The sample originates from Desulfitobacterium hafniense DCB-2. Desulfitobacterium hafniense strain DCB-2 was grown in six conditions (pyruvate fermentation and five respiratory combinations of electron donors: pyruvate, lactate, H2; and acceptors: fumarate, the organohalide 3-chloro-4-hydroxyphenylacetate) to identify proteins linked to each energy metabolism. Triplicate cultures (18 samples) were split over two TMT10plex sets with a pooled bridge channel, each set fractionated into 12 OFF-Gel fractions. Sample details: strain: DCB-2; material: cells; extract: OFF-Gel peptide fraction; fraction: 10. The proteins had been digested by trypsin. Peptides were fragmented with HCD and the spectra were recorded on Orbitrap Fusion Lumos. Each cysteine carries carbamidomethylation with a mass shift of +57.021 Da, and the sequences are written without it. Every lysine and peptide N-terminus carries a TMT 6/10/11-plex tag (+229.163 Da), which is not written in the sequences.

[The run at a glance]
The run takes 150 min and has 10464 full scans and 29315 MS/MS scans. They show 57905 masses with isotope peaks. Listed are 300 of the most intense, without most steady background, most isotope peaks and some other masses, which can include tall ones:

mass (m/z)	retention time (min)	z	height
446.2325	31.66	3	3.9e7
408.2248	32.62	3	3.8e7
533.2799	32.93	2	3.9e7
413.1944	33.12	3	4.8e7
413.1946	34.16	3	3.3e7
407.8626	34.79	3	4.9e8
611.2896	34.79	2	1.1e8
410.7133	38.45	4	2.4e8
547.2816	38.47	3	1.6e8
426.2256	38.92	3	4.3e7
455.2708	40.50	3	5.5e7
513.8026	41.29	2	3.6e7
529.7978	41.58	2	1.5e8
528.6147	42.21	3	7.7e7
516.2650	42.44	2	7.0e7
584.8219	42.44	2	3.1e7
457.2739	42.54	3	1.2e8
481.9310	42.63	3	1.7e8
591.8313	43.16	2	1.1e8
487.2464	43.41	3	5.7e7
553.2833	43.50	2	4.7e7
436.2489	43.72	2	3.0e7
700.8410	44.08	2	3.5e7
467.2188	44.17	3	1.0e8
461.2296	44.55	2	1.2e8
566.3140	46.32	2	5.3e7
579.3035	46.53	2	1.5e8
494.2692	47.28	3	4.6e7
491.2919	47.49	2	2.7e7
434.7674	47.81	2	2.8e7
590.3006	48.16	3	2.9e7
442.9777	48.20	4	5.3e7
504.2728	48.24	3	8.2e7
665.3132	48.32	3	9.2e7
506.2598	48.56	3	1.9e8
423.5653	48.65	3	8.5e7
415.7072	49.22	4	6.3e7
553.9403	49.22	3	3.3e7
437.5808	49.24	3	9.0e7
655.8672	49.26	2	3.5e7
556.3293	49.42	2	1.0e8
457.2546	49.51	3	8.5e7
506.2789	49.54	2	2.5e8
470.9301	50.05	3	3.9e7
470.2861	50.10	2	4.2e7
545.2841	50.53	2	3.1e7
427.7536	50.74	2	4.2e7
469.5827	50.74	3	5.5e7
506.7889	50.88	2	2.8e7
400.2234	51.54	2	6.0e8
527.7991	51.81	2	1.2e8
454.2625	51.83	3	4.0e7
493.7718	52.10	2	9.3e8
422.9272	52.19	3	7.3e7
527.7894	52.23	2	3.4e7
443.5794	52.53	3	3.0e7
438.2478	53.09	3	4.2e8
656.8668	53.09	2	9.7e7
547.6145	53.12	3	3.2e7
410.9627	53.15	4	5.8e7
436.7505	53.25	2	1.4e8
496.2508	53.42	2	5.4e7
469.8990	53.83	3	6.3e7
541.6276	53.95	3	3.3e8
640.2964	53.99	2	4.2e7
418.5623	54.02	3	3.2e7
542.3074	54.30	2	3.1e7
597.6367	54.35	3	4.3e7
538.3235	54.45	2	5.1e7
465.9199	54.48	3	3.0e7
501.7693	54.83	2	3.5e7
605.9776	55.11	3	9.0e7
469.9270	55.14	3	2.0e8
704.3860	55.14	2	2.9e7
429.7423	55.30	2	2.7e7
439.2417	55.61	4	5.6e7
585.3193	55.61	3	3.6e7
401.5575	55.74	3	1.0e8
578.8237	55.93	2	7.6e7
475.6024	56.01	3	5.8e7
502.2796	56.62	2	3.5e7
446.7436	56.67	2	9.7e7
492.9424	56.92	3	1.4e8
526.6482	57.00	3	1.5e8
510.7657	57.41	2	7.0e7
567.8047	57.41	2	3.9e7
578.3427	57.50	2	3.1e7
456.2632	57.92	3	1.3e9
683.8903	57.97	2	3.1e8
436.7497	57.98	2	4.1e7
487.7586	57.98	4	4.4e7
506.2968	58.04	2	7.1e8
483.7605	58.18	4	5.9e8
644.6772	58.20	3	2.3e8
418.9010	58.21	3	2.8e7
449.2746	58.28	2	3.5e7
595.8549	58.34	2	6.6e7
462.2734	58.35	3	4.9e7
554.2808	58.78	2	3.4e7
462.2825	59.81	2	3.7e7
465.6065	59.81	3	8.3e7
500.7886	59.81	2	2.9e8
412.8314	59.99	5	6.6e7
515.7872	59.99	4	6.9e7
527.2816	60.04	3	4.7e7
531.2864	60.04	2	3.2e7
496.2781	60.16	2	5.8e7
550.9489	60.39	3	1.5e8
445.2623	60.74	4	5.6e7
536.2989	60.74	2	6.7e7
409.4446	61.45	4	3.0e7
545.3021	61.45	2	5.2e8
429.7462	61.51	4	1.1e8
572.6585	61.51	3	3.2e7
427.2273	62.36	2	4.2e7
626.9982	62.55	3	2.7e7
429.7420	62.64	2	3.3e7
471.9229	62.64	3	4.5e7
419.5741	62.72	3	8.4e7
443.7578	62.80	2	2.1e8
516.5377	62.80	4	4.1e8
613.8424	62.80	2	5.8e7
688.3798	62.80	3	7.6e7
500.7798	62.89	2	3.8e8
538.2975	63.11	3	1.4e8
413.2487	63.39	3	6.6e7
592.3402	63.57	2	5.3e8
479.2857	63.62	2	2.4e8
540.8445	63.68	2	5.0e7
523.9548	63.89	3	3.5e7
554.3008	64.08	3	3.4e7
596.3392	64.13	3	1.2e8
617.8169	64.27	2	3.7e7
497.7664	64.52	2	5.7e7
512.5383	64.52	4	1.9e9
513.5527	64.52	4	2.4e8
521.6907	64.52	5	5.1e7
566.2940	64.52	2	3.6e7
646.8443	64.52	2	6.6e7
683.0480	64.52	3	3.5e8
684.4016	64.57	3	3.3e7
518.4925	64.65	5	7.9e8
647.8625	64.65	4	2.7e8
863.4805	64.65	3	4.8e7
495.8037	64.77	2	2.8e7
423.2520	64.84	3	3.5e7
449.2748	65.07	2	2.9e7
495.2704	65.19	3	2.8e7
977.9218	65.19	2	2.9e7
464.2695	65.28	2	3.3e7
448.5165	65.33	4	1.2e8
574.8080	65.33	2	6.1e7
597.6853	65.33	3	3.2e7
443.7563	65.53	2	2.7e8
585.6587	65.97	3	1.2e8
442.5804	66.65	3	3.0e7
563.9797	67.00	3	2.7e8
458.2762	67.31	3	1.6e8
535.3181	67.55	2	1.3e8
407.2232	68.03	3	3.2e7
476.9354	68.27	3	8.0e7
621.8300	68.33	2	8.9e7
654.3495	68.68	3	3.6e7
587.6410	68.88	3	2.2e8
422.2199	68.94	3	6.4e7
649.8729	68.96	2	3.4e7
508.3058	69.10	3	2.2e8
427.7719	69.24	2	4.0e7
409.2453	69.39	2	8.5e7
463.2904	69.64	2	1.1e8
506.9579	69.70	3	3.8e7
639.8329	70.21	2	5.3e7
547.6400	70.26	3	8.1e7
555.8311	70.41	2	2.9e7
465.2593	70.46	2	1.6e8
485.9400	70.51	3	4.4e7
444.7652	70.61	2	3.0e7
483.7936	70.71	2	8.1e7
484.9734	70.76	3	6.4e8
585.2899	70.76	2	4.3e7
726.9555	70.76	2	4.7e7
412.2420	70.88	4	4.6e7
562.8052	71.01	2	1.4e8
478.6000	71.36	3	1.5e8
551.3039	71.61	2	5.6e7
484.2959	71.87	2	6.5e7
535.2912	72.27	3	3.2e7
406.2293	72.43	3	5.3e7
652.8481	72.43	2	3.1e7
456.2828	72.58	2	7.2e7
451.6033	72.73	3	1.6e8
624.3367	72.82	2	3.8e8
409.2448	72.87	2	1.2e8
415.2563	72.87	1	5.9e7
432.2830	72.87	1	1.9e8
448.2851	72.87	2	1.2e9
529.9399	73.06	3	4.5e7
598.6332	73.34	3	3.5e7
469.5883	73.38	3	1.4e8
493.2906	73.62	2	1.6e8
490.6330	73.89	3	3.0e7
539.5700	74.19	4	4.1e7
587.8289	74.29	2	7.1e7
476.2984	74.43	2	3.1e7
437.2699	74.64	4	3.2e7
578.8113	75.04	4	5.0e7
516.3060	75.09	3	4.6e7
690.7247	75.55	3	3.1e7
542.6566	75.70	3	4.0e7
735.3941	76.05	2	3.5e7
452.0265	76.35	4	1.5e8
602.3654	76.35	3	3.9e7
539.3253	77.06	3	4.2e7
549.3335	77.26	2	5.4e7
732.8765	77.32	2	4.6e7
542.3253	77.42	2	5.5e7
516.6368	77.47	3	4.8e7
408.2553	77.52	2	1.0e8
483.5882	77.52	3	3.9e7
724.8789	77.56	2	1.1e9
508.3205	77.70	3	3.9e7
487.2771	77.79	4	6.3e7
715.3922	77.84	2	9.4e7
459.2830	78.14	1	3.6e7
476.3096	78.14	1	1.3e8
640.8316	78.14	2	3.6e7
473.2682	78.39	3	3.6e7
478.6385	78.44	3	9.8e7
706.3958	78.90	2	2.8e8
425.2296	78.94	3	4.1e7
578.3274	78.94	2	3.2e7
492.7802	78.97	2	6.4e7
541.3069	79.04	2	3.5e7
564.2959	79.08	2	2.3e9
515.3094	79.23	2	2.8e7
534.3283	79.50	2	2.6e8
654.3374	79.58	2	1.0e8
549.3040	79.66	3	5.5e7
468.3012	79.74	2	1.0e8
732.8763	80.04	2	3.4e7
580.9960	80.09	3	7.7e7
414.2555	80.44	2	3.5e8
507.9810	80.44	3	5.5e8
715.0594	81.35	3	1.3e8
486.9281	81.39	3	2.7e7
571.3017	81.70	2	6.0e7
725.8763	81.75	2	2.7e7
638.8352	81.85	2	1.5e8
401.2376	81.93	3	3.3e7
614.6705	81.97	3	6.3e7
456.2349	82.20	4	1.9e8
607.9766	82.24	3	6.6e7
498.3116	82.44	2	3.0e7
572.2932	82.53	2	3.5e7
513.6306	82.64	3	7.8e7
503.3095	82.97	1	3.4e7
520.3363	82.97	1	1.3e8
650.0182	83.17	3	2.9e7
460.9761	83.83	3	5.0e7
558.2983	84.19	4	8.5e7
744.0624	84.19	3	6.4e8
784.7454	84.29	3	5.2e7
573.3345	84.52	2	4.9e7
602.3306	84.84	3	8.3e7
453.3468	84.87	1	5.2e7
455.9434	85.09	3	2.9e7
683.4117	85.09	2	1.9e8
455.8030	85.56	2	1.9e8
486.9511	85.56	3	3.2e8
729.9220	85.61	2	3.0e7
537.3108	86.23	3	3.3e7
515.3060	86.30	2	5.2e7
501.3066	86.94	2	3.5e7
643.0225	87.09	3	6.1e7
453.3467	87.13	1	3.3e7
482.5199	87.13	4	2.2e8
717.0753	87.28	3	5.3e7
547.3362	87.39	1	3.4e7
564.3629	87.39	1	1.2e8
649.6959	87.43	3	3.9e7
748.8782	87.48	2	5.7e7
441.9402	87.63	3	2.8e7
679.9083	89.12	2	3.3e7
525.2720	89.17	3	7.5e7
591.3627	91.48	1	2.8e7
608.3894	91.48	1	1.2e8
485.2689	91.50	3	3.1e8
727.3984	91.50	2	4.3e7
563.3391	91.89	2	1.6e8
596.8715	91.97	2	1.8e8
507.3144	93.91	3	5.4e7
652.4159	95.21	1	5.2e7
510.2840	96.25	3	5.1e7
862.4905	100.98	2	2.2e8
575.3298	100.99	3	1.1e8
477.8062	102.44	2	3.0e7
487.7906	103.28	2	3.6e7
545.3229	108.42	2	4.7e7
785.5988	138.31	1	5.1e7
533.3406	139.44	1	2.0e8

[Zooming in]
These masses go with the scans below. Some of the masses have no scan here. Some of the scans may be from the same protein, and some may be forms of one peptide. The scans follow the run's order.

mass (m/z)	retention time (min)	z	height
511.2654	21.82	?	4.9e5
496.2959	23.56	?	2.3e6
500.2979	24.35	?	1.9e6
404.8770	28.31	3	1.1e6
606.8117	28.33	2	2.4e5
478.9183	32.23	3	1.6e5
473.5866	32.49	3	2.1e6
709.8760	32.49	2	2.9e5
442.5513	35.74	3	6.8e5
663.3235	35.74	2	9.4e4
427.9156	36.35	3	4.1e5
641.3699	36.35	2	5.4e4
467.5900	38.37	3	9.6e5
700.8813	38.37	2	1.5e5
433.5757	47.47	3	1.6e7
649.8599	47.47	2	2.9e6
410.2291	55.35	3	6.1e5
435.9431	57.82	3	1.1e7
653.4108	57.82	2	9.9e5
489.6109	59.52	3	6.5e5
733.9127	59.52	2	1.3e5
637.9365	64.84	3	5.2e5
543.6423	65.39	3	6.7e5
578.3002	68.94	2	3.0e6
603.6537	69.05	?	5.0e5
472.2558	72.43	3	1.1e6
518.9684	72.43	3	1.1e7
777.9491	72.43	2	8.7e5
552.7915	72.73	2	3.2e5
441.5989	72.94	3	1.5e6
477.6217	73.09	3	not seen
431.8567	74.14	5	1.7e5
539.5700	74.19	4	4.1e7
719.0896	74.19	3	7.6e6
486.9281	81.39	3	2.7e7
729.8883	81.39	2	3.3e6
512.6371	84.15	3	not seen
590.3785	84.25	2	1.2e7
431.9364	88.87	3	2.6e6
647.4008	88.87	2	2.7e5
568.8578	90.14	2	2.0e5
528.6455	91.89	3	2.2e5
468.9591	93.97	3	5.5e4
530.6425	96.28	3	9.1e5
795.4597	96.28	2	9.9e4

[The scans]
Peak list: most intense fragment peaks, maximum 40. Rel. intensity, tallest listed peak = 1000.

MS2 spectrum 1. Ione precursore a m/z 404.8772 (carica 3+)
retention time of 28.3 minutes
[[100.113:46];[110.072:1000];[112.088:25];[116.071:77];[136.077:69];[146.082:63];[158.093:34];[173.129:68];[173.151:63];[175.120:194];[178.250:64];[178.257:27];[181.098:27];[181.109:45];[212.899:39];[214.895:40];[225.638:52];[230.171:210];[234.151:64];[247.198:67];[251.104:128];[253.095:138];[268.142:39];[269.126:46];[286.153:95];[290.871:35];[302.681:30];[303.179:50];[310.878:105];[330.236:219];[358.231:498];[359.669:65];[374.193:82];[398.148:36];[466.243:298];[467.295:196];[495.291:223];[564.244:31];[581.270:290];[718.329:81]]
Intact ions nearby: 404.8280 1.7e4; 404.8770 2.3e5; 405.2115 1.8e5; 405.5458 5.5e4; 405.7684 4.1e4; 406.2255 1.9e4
Identified fragments:
175.120: y1+
303.179: y2+
466.243: y3+
581.270: y4+
718.329: y5+
359.669: y5++
358.231: b1+
495.291: b2+
374.193: b4++
158.093: y1-NH3+
286.153: y2-NH3+
564.244: y4-NH3+
330.236: a1+
467.295: a2+
253.095: int. HD
110.072: immonium H
112.088: immonium R-NH3
136.077: immonium Y
230.171: whole tag
Match: QHHDYQR
Confidence in the match: confident, 99%

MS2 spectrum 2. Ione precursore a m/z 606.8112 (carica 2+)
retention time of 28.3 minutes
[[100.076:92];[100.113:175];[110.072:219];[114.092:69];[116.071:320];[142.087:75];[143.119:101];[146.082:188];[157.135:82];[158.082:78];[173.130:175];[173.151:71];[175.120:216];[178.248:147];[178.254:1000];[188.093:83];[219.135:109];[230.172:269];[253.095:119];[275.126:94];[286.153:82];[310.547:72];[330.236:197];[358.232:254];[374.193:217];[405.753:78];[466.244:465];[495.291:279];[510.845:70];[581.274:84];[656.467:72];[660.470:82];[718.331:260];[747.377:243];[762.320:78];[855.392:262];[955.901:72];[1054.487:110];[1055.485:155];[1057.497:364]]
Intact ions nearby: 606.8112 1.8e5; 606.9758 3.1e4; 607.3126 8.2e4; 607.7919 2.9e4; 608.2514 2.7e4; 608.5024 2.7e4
The same neutral mass as scan 1, at another charge and at about the same time. The peaks in common include scan 1's b1+, b2+, b4++, y1+, y3+, y4+ and y5+.
Identified fragments:
175.120: y1+
466.244: y3+
581.274: y4+
718.331: y5+
855.392: y6+
358.232: b1+
495.291: b2+
747.377: b4+
374.193: b4++
286.153: y2-NH3+
330.236: a1+
110.072: immonium H
230.172: whole tag
Match: QHHDYQR
Confidence in the match: confident, 98%

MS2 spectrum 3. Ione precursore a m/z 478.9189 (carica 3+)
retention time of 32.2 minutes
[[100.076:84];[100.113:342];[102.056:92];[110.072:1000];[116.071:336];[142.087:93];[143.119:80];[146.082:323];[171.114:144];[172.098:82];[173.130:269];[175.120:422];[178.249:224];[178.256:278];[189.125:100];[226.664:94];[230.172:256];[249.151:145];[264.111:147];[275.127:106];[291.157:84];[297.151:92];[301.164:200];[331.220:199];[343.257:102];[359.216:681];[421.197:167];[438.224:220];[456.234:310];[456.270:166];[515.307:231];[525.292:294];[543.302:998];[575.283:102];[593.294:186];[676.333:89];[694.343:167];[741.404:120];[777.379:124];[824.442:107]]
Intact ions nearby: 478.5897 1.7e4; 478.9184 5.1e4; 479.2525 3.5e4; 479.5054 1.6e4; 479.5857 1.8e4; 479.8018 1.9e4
Identified fragments:
175.120: y1+
456.234: y3+
593.294: y4+
297.151: y4++
694.343: y5+
359.216: b1+
456.270: b2+
543.302: b3+
741.404: b5+
438.224: y3-H2O+
575.283: y4-H2O+
676.333: y5-H2O+
777.379: y6-H2O+
525.292: b3-H2O+
824.442: b6-H2O+
331.220: a1+
515.307: a3+
102.056: immonium E
110.072: immonium H
230.172: whole tag
Match: EPSPTTHH(ox)QR
Confidence in the match: likely, 70%

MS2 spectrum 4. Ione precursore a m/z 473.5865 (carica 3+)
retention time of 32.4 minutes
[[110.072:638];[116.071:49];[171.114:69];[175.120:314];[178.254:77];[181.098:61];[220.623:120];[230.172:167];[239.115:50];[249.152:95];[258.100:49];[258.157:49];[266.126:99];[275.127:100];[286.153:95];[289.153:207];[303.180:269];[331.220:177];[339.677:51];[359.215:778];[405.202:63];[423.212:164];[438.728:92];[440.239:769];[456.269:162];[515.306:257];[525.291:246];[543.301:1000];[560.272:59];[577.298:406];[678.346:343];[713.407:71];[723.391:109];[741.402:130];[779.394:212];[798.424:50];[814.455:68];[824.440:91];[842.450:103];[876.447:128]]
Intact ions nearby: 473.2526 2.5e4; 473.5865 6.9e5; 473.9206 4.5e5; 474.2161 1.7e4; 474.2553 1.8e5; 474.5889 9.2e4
Identified fragments:
175.120: y1+
303.180: y2+
440.239: y3+
220.623: y3++
577.298: y4+
289.153: y4++
678.346: y5+
339.677: y5++
779.394: y6+
876.447: y7+
438.728: y7++
359.215: b1+
456.269: b2+
543.301: b3+
741.402: b5+
842.450: b6+
286.153: y2-NH3+
423.212: y3-NH3+
560.272: y4-NH3+
525.291: b3-H2O+
723.391: b5-H2O+
824.440: b6-H2O+
331.220: a1+
515.306: a3+
713.407: a5+
814.455: a6+
239.115: int. TH
266.126: int. HQ
275.127: int. HH
110.072: immonium H
230.172: whole tag
Match: EPSPTTHHQR
Confidence in the match: confident, 99%

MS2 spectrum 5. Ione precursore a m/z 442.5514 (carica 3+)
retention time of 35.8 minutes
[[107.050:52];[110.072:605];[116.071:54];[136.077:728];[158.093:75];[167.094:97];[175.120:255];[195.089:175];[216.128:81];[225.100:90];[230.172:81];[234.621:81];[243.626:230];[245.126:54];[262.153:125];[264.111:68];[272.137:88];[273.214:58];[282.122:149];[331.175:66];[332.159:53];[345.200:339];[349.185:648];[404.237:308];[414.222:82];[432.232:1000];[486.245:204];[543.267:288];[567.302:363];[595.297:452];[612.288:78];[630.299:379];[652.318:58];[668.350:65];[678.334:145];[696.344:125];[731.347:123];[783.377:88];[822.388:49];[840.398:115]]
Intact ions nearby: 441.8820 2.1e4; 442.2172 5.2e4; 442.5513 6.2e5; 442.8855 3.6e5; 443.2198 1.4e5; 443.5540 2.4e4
Identified fragments:
175.120: y1+
262.153: y2+
349.185: y3+
486.245: y4+
243.626: y4++
543.267: y5+
272.137: y5++
630.299: y6+
731.347: y7+
345.200: b1+
432.232: b2+
595.297: b3+
696.344: b4+
783.377: b5+
840.398: b6+
158.093: y1-NH3+
245.126: y2-NH3+
331.175: y3-H2O+
332.159: y3-NH3+
234.621: y4-H2O++
612.288: y6-H2O+
414.222: b2-H2O+
678.334: b4-H2O+
822.388: b6-H2O+
404.237: a2+
567.302: a3+
668.350: a4+
167.094: int. GH-CO
195.089: int. GH
225.100: int. HS
264.111: int. SGH-H2O
282.122: int. SGH
110.072: immonium H
136.077: immonium Y
230.172: whole tag
Match: DSYTSGHSSR
Confidence in the match: confident, 99%

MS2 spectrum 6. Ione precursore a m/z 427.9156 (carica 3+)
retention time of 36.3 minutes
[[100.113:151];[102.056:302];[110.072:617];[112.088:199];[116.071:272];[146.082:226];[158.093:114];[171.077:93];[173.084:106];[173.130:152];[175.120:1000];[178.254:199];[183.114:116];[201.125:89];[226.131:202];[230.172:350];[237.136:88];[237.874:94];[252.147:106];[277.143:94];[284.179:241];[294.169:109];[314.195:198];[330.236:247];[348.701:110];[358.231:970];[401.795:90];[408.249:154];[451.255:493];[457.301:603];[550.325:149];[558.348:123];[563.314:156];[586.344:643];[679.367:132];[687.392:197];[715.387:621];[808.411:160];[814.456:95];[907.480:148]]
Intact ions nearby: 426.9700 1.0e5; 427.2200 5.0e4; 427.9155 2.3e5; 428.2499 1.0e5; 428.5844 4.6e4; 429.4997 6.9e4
Identified fragments:
175.120: y1+
284.179: y4++
348.701: y5++
358.231: b1+
457.301: b2+
586.344: b3+
715.387: b4+
814.456: b5+
158.093: y1-NH3+
314.195: y2-NH3+
451.255: y3-NH3+
226.131: y3-NH3++
550.325: y4-NH3+
679.367: y5-NH3+
808.411: y6-NH3+
907.480: y7-NH3+
330.236: a1+
558.348: a3+
687.392: a4+
237.136: int. VH
294.169: int. HR
102.056: immonium E
110.072: immonium H
112.088: immonium R-NH3
230.172: whole tag
Match: QVEEVHRR
Confidence in the match: confident, 99%

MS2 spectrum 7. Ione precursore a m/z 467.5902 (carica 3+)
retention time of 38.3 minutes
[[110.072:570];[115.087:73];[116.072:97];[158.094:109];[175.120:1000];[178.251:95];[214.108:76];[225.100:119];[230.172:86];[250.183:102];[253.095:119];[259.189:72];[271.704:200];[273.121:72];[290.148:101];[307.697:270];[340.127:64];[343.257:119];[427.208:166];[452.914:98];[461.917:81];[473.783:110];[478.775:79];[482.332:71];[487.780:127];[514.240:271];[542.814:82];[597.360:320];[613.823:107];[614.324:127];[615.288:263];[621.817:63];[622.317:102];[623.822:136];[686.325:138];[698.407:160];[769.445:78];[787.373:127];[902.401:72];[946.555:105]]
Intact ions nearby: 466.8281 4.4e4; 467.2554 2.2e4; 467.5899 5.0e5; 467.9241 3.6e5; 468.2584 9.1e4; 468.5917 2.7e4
Identified fragments:
175.120: y1+
290.148: y2+
427.208: y3+
214.108: y3++
514.240: y4+
615.288: y5+
686.325: y6+
787.373: y7+
902.401: y8+
343.257: b1+
250.183: b2++
307.697: b3++
487.780: b7++
613.823: b9++
158.094: y1-NH3+
273.121: y2-NH3+
482.332: b2-NH3+
597.360: b3-NH3+
698.407: b4-NH3+
769.445: b5-NH3+
478.775: b7-H2O++
461.917: precursor-NH3+++
225.100: int. SH
253.095: int. HD
340.127: int. SHD
110.072: immonium H
230.172: whole tag
614.324: b9++ isotope
Match: IRDTATSHDR
Confidence in the match: confident, 99%

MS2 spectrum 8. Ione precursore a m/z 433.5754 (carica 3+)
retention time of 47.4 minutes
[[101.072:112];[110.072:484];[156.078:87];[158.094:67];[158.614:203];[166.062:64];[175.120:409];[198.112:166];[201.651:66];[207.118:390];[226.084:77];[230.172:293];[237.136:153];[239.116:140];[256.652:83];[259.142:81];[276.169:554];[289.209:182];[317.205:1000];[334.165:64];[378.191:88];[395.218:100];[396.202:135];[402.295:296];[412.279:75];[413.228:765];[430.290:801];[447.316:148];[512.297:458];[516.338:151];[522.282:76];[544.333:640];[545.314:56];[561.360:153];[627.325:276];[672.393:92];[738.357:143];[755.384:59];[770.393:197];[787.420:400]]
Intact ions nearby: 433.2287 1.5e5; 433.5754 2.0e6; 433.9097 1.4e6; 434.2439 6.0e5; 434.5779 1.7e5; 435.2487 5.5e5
Identified fragments:
175.120: y1+
276.169: y2+
413.228: y3+
207.118: y3++
512.297: y4+
256.652: y4++
627.325: y5+
755.384: y6+
317.205: b1+
430.290: b2+
544.333: b3+
672.393: b4+
787.420: b5+
158.094: y1-NH3+
259.142: y2-NH3+
395.218: y3-H2O+
396.202: y3-NH3+
198.112: y3-H2O++
738.357: y6-NH3+
412.279: b2-H2O+
770.393: b5-NH3+
289.209: a1+
402.295: a2+
516.338: a3+
237.136: int. VH
239.116: int. HT
101.072: immonium Q
110.072: immonium H
230.172: whole tag
Match: SLNQDVHTR
Confidence in the match: confident, 99%

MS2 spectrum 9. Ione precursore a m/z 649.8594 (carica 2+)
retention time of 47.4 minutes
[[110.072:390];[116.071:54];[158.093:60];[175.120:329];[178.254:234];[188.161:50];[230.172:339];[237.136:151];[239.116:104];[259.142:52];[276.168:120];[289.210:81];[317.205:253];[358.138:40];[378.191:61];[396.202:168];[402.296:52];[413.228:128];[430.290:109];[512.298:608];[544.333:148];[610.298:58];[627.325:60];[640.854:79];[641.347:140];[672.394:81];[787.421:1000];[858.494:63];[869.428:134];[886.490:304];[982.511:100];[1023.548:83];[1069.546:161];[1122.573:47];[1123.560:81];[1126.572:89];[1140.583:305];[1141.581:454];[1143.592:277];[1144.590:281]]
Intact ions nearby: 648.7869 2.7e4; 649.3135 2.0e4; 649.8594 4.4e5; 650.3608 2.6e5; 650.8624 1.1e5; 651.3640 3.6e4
Same neutral mass as scan 8, in a different charge state and at about the same time. Shared peaks include scan 8's b3+, b4+, b5+, y1+, y2+, y3+, y4+ and y5+.
Identified fragments:
175.120: y1+
276.168: y2+
413.228: y3+
512.298: y4+
627.325: y5+
869.428: y7+
982.511: y8+
317.205: b1+
430.290: b2+
544.333: b3+
672.394: b4+
787.421: b5+
886.490: b6+
1023.548: b7+
158.093: y1-NH3+
259.142: y2-NH3+
396.202: y3-NH3+
610.298: y5-NH3+
289.210: a1+
402.296: a2+
858.494: a6+
640.854: precursor-H2O++
641.347: precursor-NH3++
237.136: int. VH
239.116: int. HT
358.138: int. NQD
110.072: immonium H
230.172: whole tag
Match: SLNQDVHTR
Confidence in the match: confident, 99%

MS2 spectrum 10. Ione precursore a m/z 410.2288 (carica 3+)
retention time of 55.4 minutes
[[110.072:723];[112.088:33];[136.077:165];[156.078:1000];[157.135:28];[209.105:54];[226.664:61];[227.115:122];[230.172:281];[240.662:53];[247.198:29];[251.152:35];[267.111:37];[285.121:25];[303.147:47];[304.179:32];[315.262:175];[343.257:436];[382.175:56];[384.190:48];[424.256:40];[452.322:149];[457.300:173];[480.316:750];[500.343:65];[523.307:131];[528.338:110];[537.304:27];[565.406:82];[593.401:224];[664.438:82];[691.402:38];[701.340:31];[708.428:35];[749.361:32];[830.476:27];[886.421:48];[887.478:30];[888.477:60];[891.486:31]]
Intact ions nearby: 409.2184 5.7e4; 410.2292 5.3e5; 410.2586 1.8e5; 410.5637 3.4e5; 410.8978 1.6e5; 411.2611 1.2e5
Identified fragments:
156.078: y1+
285.121: y2+
382.175: y3+
701.340: y5+
886.421: y7+
343.257: b1+
457.300: b2+
528.338: b3+
691.402: b4+
424.256: b5++
537.304: b7++
267.111: y2-H2O+
830.476: b5-NH3+
315.262: a1+
500.343: a3+
110.072: immonium H
112.088: immonium R-NH3
136.077: immonium Y
230.172: whole tag
Match: INAYRPEH
Confidence in the match: confident, 99%

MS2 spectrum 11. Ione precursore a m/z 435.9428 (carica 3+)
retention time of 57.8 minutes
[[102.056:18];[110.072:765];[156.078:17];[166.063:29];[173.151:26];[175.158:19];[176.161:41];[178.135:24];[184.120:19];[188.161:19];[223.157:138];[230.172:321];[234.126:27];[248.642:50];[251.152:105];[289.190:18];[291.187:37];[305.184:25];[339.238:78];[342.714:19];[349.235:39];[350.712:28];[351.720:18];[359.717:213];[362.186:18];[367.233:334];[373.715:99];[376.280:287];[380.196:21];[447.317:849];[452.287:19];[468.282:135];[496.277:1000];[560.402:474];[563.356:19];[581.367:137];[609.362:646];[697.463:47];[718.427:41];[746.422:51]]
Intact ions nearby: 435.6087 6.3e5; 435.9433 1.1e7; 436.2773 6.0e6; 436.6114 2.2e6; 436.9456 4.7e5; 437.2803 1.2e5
Identified fragments:
376.280: y1+
447.317: y2+
560.402: y3+
697.463: y4+
349.235: y4++
367.233: b1+
184.120: b1++
496.277: b2+
248.642: b2++
609.362: b3+
305.184: b3++
746.422: b4+
373.715: b4++
339.238: a1+
468.282: a2+
581.367: a3+
718.427: a4+
223.157: int. LH-CO
251.152: int. LH
362.186: int. ELH-H2O
380.196: int. ELH
102.056: immonium E
110.072: immonium H
230.172: whole tag
Match: HELHLAK
Confidence in the match: confident, 99%

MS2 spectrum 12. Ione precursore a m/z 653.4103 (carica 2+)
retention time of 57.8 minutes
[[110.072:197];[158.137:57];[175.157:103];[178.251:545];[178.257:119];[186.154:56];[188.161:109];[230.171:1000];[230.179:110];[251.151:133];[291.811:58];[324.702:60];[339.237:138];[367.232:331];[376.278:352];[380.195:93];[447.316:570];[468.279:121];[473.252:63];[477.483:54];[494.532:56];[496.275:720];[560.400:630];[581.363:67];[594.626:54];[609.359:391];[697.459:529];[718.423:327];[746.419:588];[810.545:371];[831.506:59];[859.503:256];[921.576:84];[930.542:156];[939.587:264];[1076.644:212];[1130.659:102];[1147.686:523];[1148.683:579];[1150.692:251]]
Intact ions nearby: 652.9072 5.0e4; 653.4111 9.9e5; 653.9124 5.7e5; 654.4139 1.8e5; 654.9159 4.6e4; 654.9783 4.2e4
The same neutral mass as scan 11, at another charge and at about the same time. Recurring here: that scan's b1+, b2+, b3+, b4+, y1+, y2+, y3+ and y4+.
Identified fragments:
376.278: y1+
447.316: y2+
560.400: y3+
697.459: y4+
810.545: y5+
939.587: y6+
367.232: b1+
496.275: b2+
609.359: b3+
746.419: b4+
859.503: b5+
930.542: b6+
921.576: y6-H2O+
339.237: a1+
468.279: a2+
581.363: a3+
718.423: a4+
831.506: a5+
251.151: int. LH
380.195: int. ELH
110.072: immonium H
230.171: whole tag
Match: HELHLAK
Confidence in the match: confident, 99%

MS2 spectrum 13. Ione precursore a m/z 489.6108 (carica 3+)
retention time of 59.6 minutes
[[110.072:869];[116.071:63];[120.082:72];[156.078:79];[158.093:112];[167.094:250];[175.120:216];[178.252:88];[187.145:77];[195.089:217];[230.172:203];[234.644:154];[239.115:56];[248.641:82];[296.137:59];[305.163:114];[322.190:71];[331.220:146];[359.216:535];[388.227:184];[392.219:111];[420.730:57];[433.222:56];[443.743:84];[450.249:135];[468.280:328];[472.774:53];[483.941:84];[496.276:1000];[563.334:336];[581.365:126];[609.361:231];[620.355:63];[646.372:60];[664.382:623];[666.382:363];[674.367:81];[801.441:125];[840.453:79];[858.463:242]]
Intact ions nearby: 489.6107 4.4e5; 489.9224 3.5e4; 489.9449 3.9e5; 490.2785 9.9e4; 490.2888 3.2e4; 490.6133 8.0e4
Identified fragments:
175.120: y1+
322.190: y2+
450.249: y3+
563.334: y4+
664.382: y5+
801.441: y6+
858.463: y7+
359.216: b1+
496.276: b2+
248.641: b2++
609.361: b3+
666.382: b4+
158.093: y1-NH3+
305.163: y2-NH3+
433.222: y3-NH3+
646.372: y5-H2O+
392.219: y6-H2O++
840.453: y7-H2O+
420.730: y7-H2O++
443.743: b6-H2O++
331.220: a1+
468.280: a2+
581.365: a3+
167.094: int. GH-CO
195.089: int. GH
239.115: int. HT
296.137: int. GHT
110.072: immonium H
120.082: immonium F
230.172: whole tag
Match: EHIGHTLQFR
Confidence in the match: confident, 99%

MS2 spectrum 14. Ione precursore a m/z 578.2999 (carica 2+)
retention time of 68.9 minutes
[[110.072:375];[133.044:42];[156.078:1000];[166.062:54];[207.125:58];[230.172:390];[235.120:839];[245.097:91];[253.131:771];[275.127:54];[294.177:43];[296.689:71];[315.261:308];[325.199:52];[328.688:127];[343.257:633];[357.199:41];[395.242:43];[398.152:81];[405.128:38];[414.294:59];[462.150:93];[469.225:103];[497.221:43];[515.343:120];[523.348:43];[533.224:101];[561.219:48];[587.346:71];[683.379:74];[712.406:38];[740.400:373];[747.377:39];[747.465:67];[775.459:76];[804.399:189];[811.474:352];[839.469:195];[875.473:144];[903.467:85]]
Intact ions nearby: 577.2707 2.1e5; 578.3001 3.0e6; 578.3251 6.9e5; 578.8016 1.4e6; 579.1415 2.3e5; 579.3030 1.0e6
Identified fragments:
156.078: y1+
253.131: y2+
343.257: b1+
587.346: b3+
747.377: b4+
804.399: b5+
903.467: b6+
235.120: y2-H2O+
523.348: b3-CH4SO+
683.379: b4-CH4SO+
740.400: b5-CH4SO+
839.469: b6-CH4SO+
315.261: a1+
875.473: a6+
245.097: int. PM(ox)
405.128: int. PM(ox)C
462.150: int. PM(ox)CG
561.219: int. PM(ox)CGV
110.072: immonium H
133.044: immonium C(cam)
230.172: whole tag
Match: IPM(ox)CGVPH
Confidence in the match: probable, 90%
Runners-up: IP(ox)MCGVPH (unlikely, 5%)
Localization is not certain.

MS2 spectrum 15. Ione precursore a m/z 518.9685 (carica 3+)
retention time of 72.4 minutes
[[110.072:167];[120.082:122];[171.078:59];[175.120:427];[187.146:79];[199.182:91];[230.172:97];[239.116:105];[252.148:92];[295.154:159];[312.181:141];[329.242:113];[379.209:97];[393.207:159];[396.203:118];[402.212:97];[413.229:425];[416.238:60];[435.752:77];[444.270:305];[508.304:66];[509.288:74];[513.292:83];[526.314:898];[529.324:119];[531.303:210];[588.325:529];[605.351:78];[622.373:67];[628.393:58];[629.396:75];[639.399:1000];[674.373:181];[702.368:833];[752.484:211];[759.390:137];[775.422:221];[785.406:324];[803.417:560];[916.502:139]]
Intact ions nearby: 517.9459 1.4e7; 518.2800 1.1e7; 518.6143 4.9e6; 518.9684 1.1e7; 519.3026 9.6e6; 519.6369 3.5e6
Identified fragments:
175.120: y1+
312.181: y2+
413.229: y3+
526.314: y4+
639.399: y5+
752.484: y6+
329.242: b1+
444.270: b2+
531.303: b3+
588.325: b4+
702.368: b5+
803.417: b6+
916.502: b7+
295.154: y2-NH3+
396.203: y3-NH3+
508.304: y4-H2O+
509.288: y4-NH3+
622.373: y5-NH3+
785.406: b6-H2O+
674.373: a5+
775.422: a6+
513.292: precursor-NH3+++
239.116: int. TH
110.072: immonium H
230.172: whole tag
Match: VDSGNTLILTHR
Confidence in the match: confident, 99%

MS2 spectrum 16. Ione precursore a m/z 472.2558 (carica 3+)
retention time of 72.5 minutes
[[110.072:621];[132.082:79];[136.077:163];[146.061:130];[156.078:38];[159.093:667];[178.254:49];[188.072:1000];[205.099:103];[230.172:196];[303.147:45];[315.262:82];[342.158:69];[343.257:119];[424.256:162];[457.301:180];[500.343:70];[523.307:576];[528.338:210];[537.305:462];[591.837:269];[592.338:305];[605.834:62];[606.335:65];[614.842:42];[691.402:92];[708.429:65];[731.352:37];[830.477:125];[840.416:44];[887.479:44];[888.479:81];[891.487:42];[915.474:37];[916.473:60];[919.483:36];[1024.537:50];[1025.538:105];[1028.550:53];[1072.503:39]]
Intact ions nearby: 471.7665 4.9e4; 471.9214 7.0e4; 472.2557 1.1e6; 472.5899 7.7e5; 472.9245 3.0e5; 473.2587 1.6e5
Against scan 10, the neutral mass is about 186.08 Da heavier. The peaks in common include scan 10's b1+, b2+, b3+, b4+, b5++ and b7++. Shifted by that mass: that scan's y1+ to 342.158 (y2+ here), y7+ to 1072.503 (y8+ here).
Identified fragments:
205.099: y1+
342.158: y2+
1072.503: y8+
343.257: b1+
457.301: b2+
528.338: b3+
691.402: b4+
424.256: b5++
537.305: b7++
605.834: b8++
830.477: b5-NH3+
315.262: a1+
500.343: a3+
110.072: immonium H
136.077: immonium Y
159.093: immonium W
230.172: whole tag
606.335: b8++ isotope
Match: INAYRPEHW
Confidence in the match: confident, 99%

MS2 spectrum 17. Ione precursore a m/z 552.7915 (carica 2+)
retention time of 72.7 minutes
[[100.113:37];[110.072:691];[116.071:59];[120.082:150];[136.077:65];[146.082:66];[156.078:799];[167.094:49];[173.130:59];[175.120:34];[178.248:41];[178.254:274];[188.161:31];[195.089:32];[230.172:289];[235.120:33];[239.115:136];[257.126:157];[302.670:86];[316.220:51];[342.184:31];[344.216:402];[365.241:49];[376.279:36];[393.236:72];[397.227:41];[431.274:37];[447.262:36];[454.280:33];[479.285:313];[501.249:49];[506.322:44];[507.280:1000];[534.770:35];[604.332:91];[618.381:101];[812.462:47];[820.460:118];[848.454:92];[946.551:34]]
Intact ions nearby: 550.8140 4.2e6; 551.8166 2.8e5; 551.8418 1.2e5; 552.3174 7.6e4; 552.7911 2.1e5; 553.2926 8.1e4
Identified fragments:
156.078: y1+
257.126: y2+
501.249: y4+
344.216: b1+
507.280: b2+
604.332: b3+
848.454: b5+
239.115: y2-H2O+
316.220: a1+
479.285: a2+
820.460: a5+
342.184: int. PPF
110.072: immonium H
120.082: immonium F
136.077: immonium Y
230.172: whole tag
Match: NYPPFTH
Confidence in the match: probable, 95%

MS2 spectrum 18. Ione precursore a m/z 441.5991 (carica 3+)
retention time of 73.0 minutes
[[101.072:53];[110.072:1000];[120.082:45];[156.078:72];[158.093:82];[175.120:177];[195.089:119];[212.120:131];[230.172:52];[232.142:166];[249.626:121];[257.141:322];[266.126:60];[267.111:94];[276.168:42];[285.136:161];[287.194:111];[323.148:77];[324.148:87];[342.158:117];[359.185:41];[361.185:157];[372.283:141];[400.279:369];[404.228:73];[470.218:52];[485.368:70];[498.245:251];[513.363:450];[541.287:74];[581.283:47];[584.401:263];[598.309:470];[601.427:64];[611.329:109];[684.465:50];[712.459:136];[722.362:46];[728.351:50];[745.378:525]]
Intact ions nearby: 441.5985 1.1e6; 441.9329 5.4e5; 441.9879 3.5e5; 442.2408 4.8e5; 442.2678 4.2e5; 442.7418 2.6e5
Identified fragments:
175.120: y1+
232.142: y2+
361.185: y3+
498.245: y4+
249.626: y4++
611.329: y5+
287.194: b1+
400.279: b2+
513.363: b3+
584.401: b4+
712.459: b5+
158.093: y1-NH3+
722.362: y6-NH3+
372.283: a2+
485.368: a3+
684.465: a5+
267.111: int. HE
101.072: immonium Q
110.072: immonium H
230.172: whole tag
Match: GLLAQIHEGR
Confidence in the match: confident, 99%

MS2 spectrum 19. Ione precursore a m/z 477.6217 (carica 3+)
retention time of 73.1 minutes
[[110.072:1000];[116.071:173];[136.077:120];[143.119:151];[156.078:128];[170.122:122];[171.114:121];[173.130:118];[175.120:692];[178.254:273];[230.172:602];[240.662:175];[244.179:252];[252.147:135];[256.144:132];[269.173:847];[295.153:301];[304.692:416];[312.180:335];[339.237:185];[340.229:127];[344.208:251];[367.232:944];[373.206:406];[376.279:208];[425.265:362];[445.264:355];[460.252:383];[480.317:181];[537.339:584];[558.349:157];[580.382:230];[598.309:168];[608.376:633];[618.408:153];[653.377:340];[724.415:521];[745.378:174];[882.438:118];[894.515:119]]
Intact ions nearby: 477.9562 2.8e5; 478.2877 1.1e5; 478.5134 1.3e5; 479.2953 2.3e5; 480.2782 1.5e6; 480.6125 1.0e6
Identified fragments:
175.120: y1+
312.180: y2+
425.265: y3+
653.377: y5+
724.415: y6+
894.515: y8+
367.232: b1+
480.317: b2+
240.662: b2++
537.339: b3+
269.173: b3++
608.376: b4+
304.692: b4++
295.153: y2-NH3+
339.237: a1+
580.382: a4+
143.119: int. LG-CO
171.114: int. LG
110.072: immonium H
230.172: whole tag
Match: HLGAVADIIHR
Confidence in the match: confident, 99%

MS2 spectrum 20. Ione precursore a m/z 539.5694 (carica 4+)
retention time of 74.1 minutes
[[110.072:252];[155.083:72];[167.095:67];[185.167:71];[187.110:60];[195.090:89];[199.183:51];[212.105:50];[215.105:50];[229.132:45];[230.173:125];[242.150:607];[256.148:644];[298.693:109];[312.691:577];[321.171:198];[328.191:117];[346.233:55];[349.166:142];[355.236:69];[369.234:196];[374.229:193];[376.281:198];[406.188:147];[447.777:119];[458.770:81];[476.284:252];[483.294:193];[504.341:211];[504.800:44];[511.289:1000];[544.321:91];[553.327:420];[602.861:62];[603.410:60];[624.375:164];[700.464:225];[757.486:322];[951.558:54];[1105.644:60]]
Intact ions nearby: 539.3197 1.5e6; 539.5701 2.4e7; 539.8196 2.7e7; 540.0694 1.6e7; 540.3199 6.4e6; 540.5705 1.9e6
Identified fragments:
376.281: y1+
504.341: y2+
603.410: y3+
700.464: y4+
757.486: y5+
447.777: y6++
504.800: y8++
1105.644: y9+
553.327: y9++
602.861: y10++
374.229: b2+
511.289: b3+
256.148: b3++
624.375: b4+
312.691: b4++
369.234: b5++
951.558: b7+
476.284: b7++
346.233: a2+
483.294: a3+
155.083: int. PG
167.095: int. GH-CO
187.110: int. VD-CO
195.090: int. GH
212.105: int. PGG
215.105: int. VD
328.191: int. LVD
349.166: int. PGGH
406.188: int. PGGHG
110.072: immonium H
230.173: whole tag
Match: GSHLLVDVPGGHGPVQK
Confidence in the match: confident, 99%

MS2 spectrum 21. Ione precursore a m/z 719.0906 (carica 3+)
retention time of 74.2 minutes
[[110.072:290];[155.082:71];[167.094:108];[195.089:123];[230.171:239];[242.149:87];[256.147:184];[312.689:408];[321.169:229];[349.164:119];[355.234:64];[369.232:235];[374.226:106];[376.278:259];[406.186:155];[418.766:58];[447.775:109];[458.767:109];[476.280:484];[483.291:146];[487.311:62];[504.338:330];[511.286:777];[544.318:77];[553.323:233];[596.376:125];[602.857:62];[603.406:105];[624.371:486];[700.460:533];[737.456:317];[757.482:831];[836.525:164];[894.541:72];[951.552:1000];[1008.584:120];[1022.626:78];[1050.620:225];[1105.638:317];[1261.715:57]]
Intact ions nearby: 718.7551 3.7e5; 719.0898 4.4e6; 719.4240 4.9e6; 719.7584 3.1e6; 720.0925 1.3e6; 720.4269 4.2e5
The same neutral mass as scan 20, in a different charge state and at about the same time. Recurring here: scan 20's y1+, y2+, y3+, y4+, y5+, y6++, y9+ and y9++.
Identified fragments:
376.278: y1+
504.338: y2+
603.406: y3+
700.460: y4+
757.482: y5+
894.541: y6+
447.775: y6++
1008.584: y8+
1105.638: y9+
553.323: y9++
374.226: b2+
511.286: b3+
256.147: b3++
624.371: b4+
312.689: b4++
737.456: b5+
369.232: b5++
836.525: b6+
418.766: b6++
951.552: b7+
476.280: b7++
1050.620: b8+
602.857: b10++
1261.715: b11+
487.311: y2-NH3+
483.291: a3+
596.376: a4+
1022.626: a8+
155.082: int. PG
167.094: int. GH-CO
195.089: int. GH
349.164: int. PGGH
406.186: int. PGGHG
110.072: immonium H
230.171: whole tag
Match: GSHLLVDVPGGHGPVQK
Confidence in the match: confident, 99%

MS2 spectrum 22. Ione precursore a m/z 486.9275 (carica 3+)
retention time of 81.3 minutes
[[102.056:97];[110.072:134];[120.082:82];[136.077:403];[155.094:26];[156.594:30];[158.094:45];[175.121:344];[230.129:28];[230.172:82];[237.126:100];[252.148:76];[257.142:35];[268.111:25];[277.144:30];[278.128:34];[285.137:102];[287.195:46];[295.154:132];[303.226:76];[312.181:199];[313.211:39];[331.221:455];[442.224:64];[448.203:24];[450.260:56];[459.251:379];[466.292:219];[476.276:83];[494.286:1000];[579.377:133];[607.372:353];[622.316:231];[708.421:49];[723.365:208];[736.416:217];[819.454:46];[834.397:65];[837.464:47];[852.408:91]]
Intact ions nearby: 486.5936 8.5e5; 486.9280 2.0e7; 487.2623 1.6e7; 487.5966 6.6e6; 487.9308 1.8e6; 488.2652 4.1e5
Identified fragments:
175.121: y1+
312.181: y2+
156.594: y2++
459.251: y3+
230.129: y3++
622.316: y4+
723.365: y5+
852.408: y6+
331.221: b1+
494.286: b2+
607.372: b3+
736.416: b4+
837.464: b5+
158.094: y1-NH3+
295.154: y2-NH3+
442.224: y3-NH3+
834.397: y6-H2O+
476.276: b2-H2O+
819.454: b5-H2O+
303.226: a1+
466.292: a2+
579.377: a3+
708.421: a4+
257.142: int. FH-CO
285.137: int. FH
448.203: int. YFH
102.056: immonium E
110.072: immonium H
120.082: immonium F
136.077: immonium Y
230.172: whole tag
Match: TYIETYFHR
Confidence in the match: confident, 99%

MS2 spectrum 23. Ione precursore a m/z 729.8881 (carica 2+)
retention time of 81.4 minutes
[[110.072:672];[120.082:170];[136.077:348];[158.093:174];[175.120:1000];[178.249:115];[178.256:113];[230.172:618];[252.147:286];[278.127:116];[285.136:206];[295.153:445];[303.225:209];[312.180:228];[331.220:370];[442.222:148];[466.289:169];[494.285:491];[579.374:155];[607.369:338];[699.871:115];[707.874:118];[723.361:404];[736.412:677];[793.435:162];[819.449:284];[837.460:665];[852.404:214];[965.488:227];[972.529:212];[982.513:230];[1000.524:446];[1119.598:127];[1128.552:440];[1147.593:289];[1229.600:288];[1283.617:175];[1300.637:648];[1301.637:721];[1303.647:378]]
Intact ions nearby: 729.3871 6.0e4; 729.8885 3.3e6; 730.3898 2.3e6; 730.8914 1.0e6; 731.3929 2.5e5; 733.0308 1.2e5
Same neutral mass as scan 22, at another charge and at about the same time. Shared peaks include that scan's b2+, b3+, b4+, b5+, y1+, y2+, y5+ and y6+.
Identified fragments:
175.120: y1+
312.180: y2+
723.361: y5+
852.404: y6+
965.488: y7+
1128.552: y8+
331.220: b1+
494.285: b2+
607.369: b3+
736.412: b4+
837.460: b5+
1000.524: b6+
1147.593: b7+
158.093: y1-NH3+
295.153: y2-NH3+
442.222: y3-NH3+
819.449: b5-H2O+
982.513: b6-H2O+
303.225: a1+
466.289: a2+
579.374: a3+
972.529: a6+
1119.598: a7+
285.136: int. FH
110.072: immonium H
120.082: immonium F
136.077: immonium Y
230.172: whole tag
Match: TYIETYFHR
Confidence in the match: confident, 99%

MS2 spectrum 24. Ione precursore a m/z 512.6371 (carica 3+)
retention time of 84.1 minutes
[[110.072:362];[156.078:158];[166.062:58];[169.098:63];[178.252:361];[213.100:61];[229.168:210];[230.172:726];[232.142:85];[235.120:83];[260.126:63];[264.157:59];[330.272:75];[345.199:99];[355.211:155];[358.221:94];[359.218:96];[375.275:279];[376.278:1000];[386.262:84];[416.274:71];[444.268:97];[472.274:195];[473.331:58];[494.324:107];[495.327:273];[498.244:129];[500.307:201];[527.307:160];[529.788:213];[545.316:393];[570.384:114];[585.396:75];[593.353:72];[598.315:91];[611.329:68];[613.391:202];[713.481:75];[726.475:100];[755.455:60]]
Against scan 18, this peptide measures about 213.11 Da heavier. The peaks in common include that scan's y2+, y4+ and y5+. Moved by the same mass: scan 18's b1+ to 500.307 (b3+ here), b2+ to 613.391 (b4+ here), b3+ to 726.475 (b5+ here).
Identified fragments:
232.142: y2+
498.244: y4+
611.329: y5+
500.307: b3+
613.391: b4+
726.475: b5+
585.396: a4+
110.072: immonium H
230.172: whole tag
Match: VNGLLAQIHEGR
Confidence in the match: likely, 80%

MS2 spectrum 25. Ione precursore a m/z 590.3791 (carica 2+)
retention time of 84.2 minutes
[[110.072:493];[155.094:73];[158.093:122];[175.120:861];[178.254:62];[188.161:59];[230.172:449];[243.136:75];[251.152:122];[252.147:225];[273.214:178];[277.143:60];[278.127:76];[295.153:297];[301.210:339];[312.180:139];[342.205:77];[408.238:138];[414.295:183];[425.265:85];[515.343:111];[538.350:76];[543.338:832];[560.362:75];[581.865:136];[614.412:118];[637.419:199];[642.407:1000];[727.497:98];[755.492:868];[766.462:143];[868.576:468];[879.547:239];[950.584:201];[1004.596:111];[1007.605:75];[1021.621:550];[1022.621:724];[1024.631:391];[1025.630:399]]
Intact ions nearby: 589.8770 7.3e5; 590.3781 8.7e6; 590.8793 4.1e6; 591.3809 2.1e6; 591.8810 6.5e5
Identified fragments:
175.120: y1+
312.180: y2+
425.265: y3+
538.350: y4+
637.419: y5+
766.462: y6+
879.547: y7+
301.210: b1+
414.295: b2+
543.338: b3+
642.407: b4+
755.492: b5+
868.576: b6+
158.093: y1-NH3+
295.153: y2-NH3+
408.238: y3-NH3+
273.214: a1+
515.343: a3+
614.412: a4+
727.497: a5+
581.865: precursor-NH3++
243.136: int. LE
251.152: int. LH
342.205: int. LEV
110.072: immonium H
230.172: whole tag
Match: ALEVILHR
Confidence in the match: confident, 99%

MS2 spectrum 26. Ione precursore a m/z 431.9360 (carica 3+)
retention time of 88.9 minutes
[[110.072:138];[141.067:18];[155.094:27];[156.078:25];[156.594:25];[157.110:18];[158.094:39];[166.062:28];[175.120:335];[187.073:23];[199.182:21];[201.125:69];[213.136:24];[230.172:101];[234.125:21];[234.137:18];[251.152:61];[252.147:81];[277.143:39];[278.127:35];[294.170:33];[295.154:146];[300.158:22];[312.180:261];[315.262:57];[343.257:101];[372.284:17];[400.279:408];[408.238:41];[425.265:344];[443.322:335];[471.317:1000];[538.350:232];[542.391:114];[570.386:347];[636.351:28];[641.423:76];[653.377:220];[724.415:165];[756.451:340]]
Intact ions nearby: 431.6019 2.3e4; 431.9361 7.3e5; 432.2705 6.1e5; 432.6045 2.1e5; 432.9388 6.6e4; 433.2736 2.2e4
Compared with scan 19, the neutral mass is about 137.06 Da lighter. Recurring here: that scan's y1+, y2+, y3+, y5+ and y6+. Moved by the same mass: scan 19's b2+ to 343.257 (b1+ here), b3+ to 400.279 (b2+ here), b4+ to 471.317 (b3+ here).
Identified fragments:
175.120: y1+
312.180: y2+
156.594: y2++
425.265: y3+
213.136: y3++
538.350: y4+
653.377: y5+
724.415: y6+
343.257: b1+
400.279: b2+
471.317: b3+
570.386: b4+
641.423: b5+
756.451: b6+
157.110: y1-H2O+
158.094: y1-NH3+
294.170: y2-H2O+
295.154: y2-NH3+
408.238: y3-NH3+
636.351: y5-NH3+
315.262: a1+
372.284: a2+
443.322: a3+
542.391: a4+
187.073: int. AD
251.152: int. IH
300.158: int. ADI
110.072: immonium H
230.172: whole tag
Match: LGAVADIIHR
Confidence in the match: confident, 99%

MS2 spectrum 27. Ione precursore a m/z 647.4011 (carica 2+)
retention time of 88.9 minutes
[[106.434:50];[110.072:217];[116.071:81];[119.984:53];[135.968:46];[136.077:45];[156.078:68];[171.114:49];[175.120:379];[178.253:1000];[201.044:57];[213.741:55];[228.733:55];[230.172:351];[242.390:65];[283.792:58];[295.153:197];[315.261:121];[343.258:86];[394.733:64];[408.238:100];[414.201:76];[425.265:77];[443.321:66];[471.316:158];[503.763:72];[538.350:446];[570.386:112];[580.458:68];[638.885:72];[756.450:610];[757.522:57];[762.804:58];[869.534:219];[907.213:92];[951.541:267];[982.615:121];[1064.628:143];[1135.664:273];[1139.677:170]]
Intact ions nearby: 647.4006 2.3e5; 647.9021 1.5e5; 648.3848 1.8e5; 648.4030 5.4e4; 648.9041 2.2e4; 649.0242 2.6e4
The same neutral mass as scan 26, in a different charge state and at about the same time. The peaks in common include that scan's b1+, b3+, b4+, b6+, y1+, y3+ and y4+.
Identified fragments:
175.120: y1+
425.265: y3+
538.350: y4+
951.541: y9+
343.258: b1+
471.316: b3+
570.386: b4+
756.450: b6+
869.534: b7+
982.615: b8+
295.153: y2-NH3+
408.238: y3-NH3+
315.261: a1+
443.321: a3+
638.885: precursor-NH3++
171.114: int. AV
110.072: immonium H
230.172: whole tag
Match: LGAVADIIHR
Confidence in the match: confident, 99%

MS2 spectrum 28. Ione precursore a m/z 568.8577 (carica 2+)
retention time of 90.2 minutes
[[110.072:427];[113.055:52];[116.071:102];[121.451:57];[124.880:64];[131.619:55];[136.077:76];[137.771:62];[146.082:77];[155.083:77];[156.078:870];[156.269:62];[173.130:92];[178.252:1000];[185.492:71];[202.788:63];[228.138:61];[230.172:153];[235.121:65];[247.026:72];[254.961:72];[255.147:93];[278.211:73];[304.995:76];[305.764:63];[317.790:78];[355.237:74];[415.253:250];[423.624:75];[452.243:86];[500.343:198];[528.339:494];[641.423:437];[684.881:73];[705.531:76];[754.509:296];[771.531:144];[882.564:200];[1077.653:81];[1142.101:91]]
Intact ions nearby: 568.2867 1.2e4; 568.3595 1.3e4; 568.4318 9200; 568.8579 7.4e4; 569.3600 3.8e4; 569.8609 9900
Identified fragments:
156.078: y1+
255.147: y2+
415.253: b2+
528.339: b3+
641.423: b4+
754.509: b5+
882.564: b6+
500.343: a3+
228.138: int. NL
355.237: int. LLQ
110.072: immonium H
230.172: whole tag
Match: ANLLLQVH
Confidence in the match: confident, 99%

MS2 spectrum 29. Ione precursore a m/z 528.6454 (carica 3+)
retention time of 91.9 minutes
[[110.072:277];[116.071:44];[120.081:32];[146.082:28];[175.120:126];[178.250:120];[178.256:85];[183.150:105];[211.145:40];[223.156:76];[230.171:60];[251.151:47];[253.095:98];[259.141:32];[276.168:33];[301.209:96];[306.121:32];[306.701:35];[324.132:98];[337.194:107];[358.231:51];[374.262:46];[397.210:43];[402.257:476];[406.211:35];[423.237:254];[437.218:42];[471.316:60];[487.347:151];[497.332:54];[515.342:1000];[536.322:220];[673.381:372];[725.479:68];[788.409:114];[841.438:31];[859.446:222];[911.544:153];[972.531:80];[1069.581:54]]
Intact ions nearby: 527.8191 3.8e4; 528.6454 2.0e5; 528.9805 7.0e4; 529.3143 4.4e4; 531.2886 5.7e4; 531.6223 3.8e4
Identified fragments:
175.120: y1+
276.168: y2+
423.237: y3+
536.322: y4+
673.381: y5+
337.194: y5++
788.409: y6+
859.446: y7+
972.531: y8+
1069.581: y9+
301.209: b1+
402.257: b2+
515.342: b3+
725.479: b5+
911.544: b7+
259.141: y2-NH3+
406.211: y3-NH3+
841.438: y7-H2O+
497.332: b3-H2O+
374.262: a2+
487.347: a3+
183.150: int. IP-CO
211.145: int. IP
223.156: int. HI-CO
251.151: int. HI
253.095: int. DH
324.132: int. ADH
397.210: int. PIAD
437.218: int. IADH
110.072: immonium H
120.081: immonium F
230.171: whole tag
Match: ATIPIADHIFTR
Confidence in the match: confident, 99%

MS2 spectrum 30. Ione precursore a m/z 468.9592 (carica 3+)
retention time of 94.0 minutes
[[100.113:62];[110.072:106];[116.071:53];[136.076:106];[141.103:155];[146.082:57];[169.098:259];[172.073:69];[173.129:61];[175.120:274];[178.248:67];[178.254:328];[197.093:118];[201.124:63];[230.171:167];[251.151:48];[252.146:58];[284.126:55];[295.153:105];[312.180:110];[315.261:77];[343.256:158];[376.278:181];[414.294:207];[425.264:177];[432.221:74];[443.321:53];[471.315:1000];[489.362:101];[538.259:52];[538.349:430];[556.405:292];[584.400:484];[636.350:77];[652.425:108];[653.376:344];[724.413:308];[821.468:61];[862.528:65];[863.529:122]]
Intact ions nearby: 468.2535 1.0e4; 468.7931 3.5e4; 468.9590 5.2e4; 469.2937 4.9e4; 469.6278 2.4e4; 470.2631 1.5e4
Identified fragments:
175.120: y1+
312.180: y2+
425.264: y3+
538.349: y4+
653.376: y5+
724.413: y6+
821.468: y7+
343.256: b1+
414.294: b2+
471.315: b3+
584.400: b4+
295.153: y2-NH3+
636.350: y5-NH3+
315.261: a1+
443.321: a3+
556.405: a4+
141.103: int. PA-CO
169.098: int. PA
251.151: int. LH
284.126: int. PAN(deam)
110.072: immonium H
230.171: whole tag
Match: LAGLPAN(deam)LLHR
Confidence in the match: confident, 99%

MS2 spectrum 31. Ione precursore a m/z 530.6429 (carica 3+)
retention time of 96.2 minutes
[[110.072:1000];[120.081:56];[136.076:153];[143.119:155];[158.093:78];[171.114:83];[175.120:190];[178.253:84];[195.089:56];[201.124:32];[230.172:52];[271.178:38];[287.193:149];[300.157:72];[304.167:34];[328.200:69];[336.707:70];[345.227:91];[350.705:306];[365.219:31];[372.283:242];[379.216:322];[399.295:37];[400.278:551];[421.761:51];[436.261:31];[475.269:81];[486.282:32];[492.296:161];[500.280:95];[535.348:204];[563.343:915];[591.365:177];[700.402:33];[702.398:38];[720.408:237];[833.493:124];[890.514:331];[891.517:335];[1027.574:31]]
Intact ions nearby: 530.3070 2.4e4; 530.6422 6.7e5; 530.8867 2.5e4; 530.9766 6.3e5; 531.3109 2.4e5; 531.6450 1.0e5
Identified fragments:
175.120: y1+
345.227: y3+
492.296: y4+
591.365: y5+
720.408: y6+
833.493: y7+
890.514: y8+
1027.574: y9+
287.193: b1+
400.278: b2+
563.343: b3+
700.402: b4+
350.705: b4++
379.216: b5++
500.280: b7++
158.093: y1-NH3+
271.178: y2-NH3+
328.200: y3-NH3+
475.269: y4-NH3+
702.398: y6-H2O+
372.283: a2+
535.348: a3+
143.119: int. GL-CO
171.114: int. GL
195.089: int. HG
300.157: int. GLE
304.167: int. VFG
110.072: immonium H
120.081: immonium F
136.076: immonium Y
230.172: whole tag
891.517: y8+ isotope
Match: GIYHGLEVFGIR
Confidence in the match: confident, 99%

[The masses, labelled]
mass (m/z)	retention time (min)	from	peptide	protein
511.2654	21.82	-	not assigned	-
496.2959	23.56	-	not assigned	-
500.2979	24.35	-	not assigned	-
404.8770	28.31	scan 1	QHHDYQR	Thioredoxin (B8FWY4)
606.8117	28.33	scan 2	QHHDYQR	Thioredoxin (B8FWY4)
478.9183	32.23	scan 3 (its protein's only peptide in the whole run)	EPSPTTHH(ox)QR (uncertain)	DNA binding domain protein, excisionase family (B8FRD1), if the peptide is right (rests on one peptide)
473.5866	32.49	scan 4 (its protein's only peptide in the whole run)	EPSPTTHHQR	DNA binding domain protein, excisionase family (B8FRD1) (rests on one peptide)
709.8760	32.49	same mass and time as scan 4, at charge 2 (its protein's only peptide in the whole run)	EPSPTTHHQR	DNA binding domain protein, excisionase family (B8FRD1) (rests on one peptide)
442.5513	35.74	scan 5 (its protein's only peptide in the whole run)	DSYTSGHSSR	Metal dependent phosphohydrolase (B8G203) (rests on one peptide)
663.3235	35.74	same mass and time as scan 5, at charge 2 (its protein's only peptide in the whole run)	DSYTSGHSSR	Metal dependent phosphohydrolase (B8G203) (rests on one peptide)
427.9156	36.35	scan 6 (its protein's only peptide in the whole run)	QVEEVHRR	AAA+ ATPase domain-containing protein (B8G2F2) (rests on one peptide)
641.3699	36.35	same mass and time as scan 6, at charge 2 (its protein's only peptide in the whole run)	QVEEVHRR	AAA+ ATPase domain-containing protein (B8G2F2) (rests on one peptide)
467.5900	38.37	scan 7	IRDTATSHDR	pfkA
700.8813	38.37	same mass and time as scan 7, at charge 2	IRDTATSHDR	pfkA
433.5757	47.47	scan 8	SLNQDVHTR	polA
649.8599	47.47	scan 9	SLNQDVHTR	polA
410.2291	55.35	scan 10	INAYRPEH	mutS
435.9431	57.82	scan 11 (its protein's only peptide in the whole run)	HELHLAK	Dhaf_1245 (rests on one peptide)
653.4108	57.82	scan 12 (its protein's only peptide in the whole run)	HELHLAK	Dhaf_1245 (rests on one peptide)
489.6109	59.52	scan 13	EHIGHTLQFR	YcdC (B8FQG2)
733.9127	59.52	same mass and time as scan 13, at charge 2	EHIGHTLQFR	YcdC (B8FQG2)
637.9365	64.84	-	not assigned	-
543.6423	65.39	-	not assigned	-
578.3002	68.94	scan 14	IPM(ox)CGVPH (site uncertain)	mutS
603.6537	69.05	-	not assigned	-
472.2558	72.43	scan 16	INAYRPEHW	mutS
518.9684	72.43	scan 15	VDSGNTLILTHR	Thioredoxin (B8FWY4)
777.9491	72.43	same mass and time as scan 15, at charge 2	VDSGNTLILTHR	Thioredoxin (B8FWY4)
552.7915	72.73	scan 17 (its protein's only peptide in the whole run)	NYPPFTH	priA (rests on one peptide)
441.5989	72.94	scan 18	GLLAQIHEGR	polA
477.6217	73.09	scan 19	HLGAVADIIHR	pfkA
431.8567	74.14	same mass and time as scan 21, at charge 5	GSHLLVDVPGGHGPVQK	Molybdopterin molybdenumtransferase (B8FTL5)
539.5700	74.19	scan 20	GSHLLVDVPGGHGPVQK	Molybdopterin molybdenumtransferase (B8FTL5)
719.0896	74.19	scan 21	GSHLLVDVPGGHGPVQK	Molybdopterin molybdenumtransferase (B8FTL5)
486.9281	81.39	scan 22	TYIETYFHR	polA
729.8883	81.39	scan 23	TYIETYFHR	polA
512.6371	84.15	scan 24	VNGLLAQIHEGR (uncertain)	polA, if the peptide is right
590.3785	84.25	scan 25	ALEVILHR	Molybdopterin molybdenumtransferase (B8FTL5)
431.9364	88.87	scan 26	LGAVADIIHR	pfkA
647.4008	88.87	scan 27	LGAVADIIHR	pfkA
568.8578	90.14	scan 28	ANLLLQVH	polA
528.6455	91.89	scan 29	ATIPIADHIFTR	mutS
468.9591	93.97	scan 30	LAGLPAN(deam)LLHR	mutS
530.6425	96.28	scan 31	GIYHGLEVFGIR	pfkA
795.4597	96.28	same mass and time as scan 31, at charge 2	GIYHGLEVFGIR	pfkA

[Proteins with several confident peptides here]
- Scans 1, 2 and 15: 2 peptides of Thioredoxin (Dhaf_0807, B8FWY4). These scans cover residues 113-119 and 135-146 of its 473 residues.
- Scans 7, 19, 26, 27 and 31: 4 peptides of ATP-dependent 6-phosphofructokinase (pfkA, B8FYU5). These scans cover residues 31-42, 57-67 and 157-166 of its 323 residues.
- Scans 8, 9, 18, 22, 23 and 28: 4 peptides of DNA polymerase I (polA, B8FU82). These scans cover residues 586-595, 670-678, 728-736 and 814-821 of its 873 residues. Scan 24 may belong here too.
- Scans 10, 14, 16, 29 and 30: 5 peptides of DNA mismatch repair protein MutS (mutS, B8FWE9). These scans cover residues 58-65, 240-248, 632-643 and 766-776 of its 850 residues.
- Scans 20, 21 and 25: 2 peptides of Molybdopterin molybdenumtransferase (Dhaf_4098, B8FTL5). These scans cover residues 10-17 and 373-389 of its 404 residues.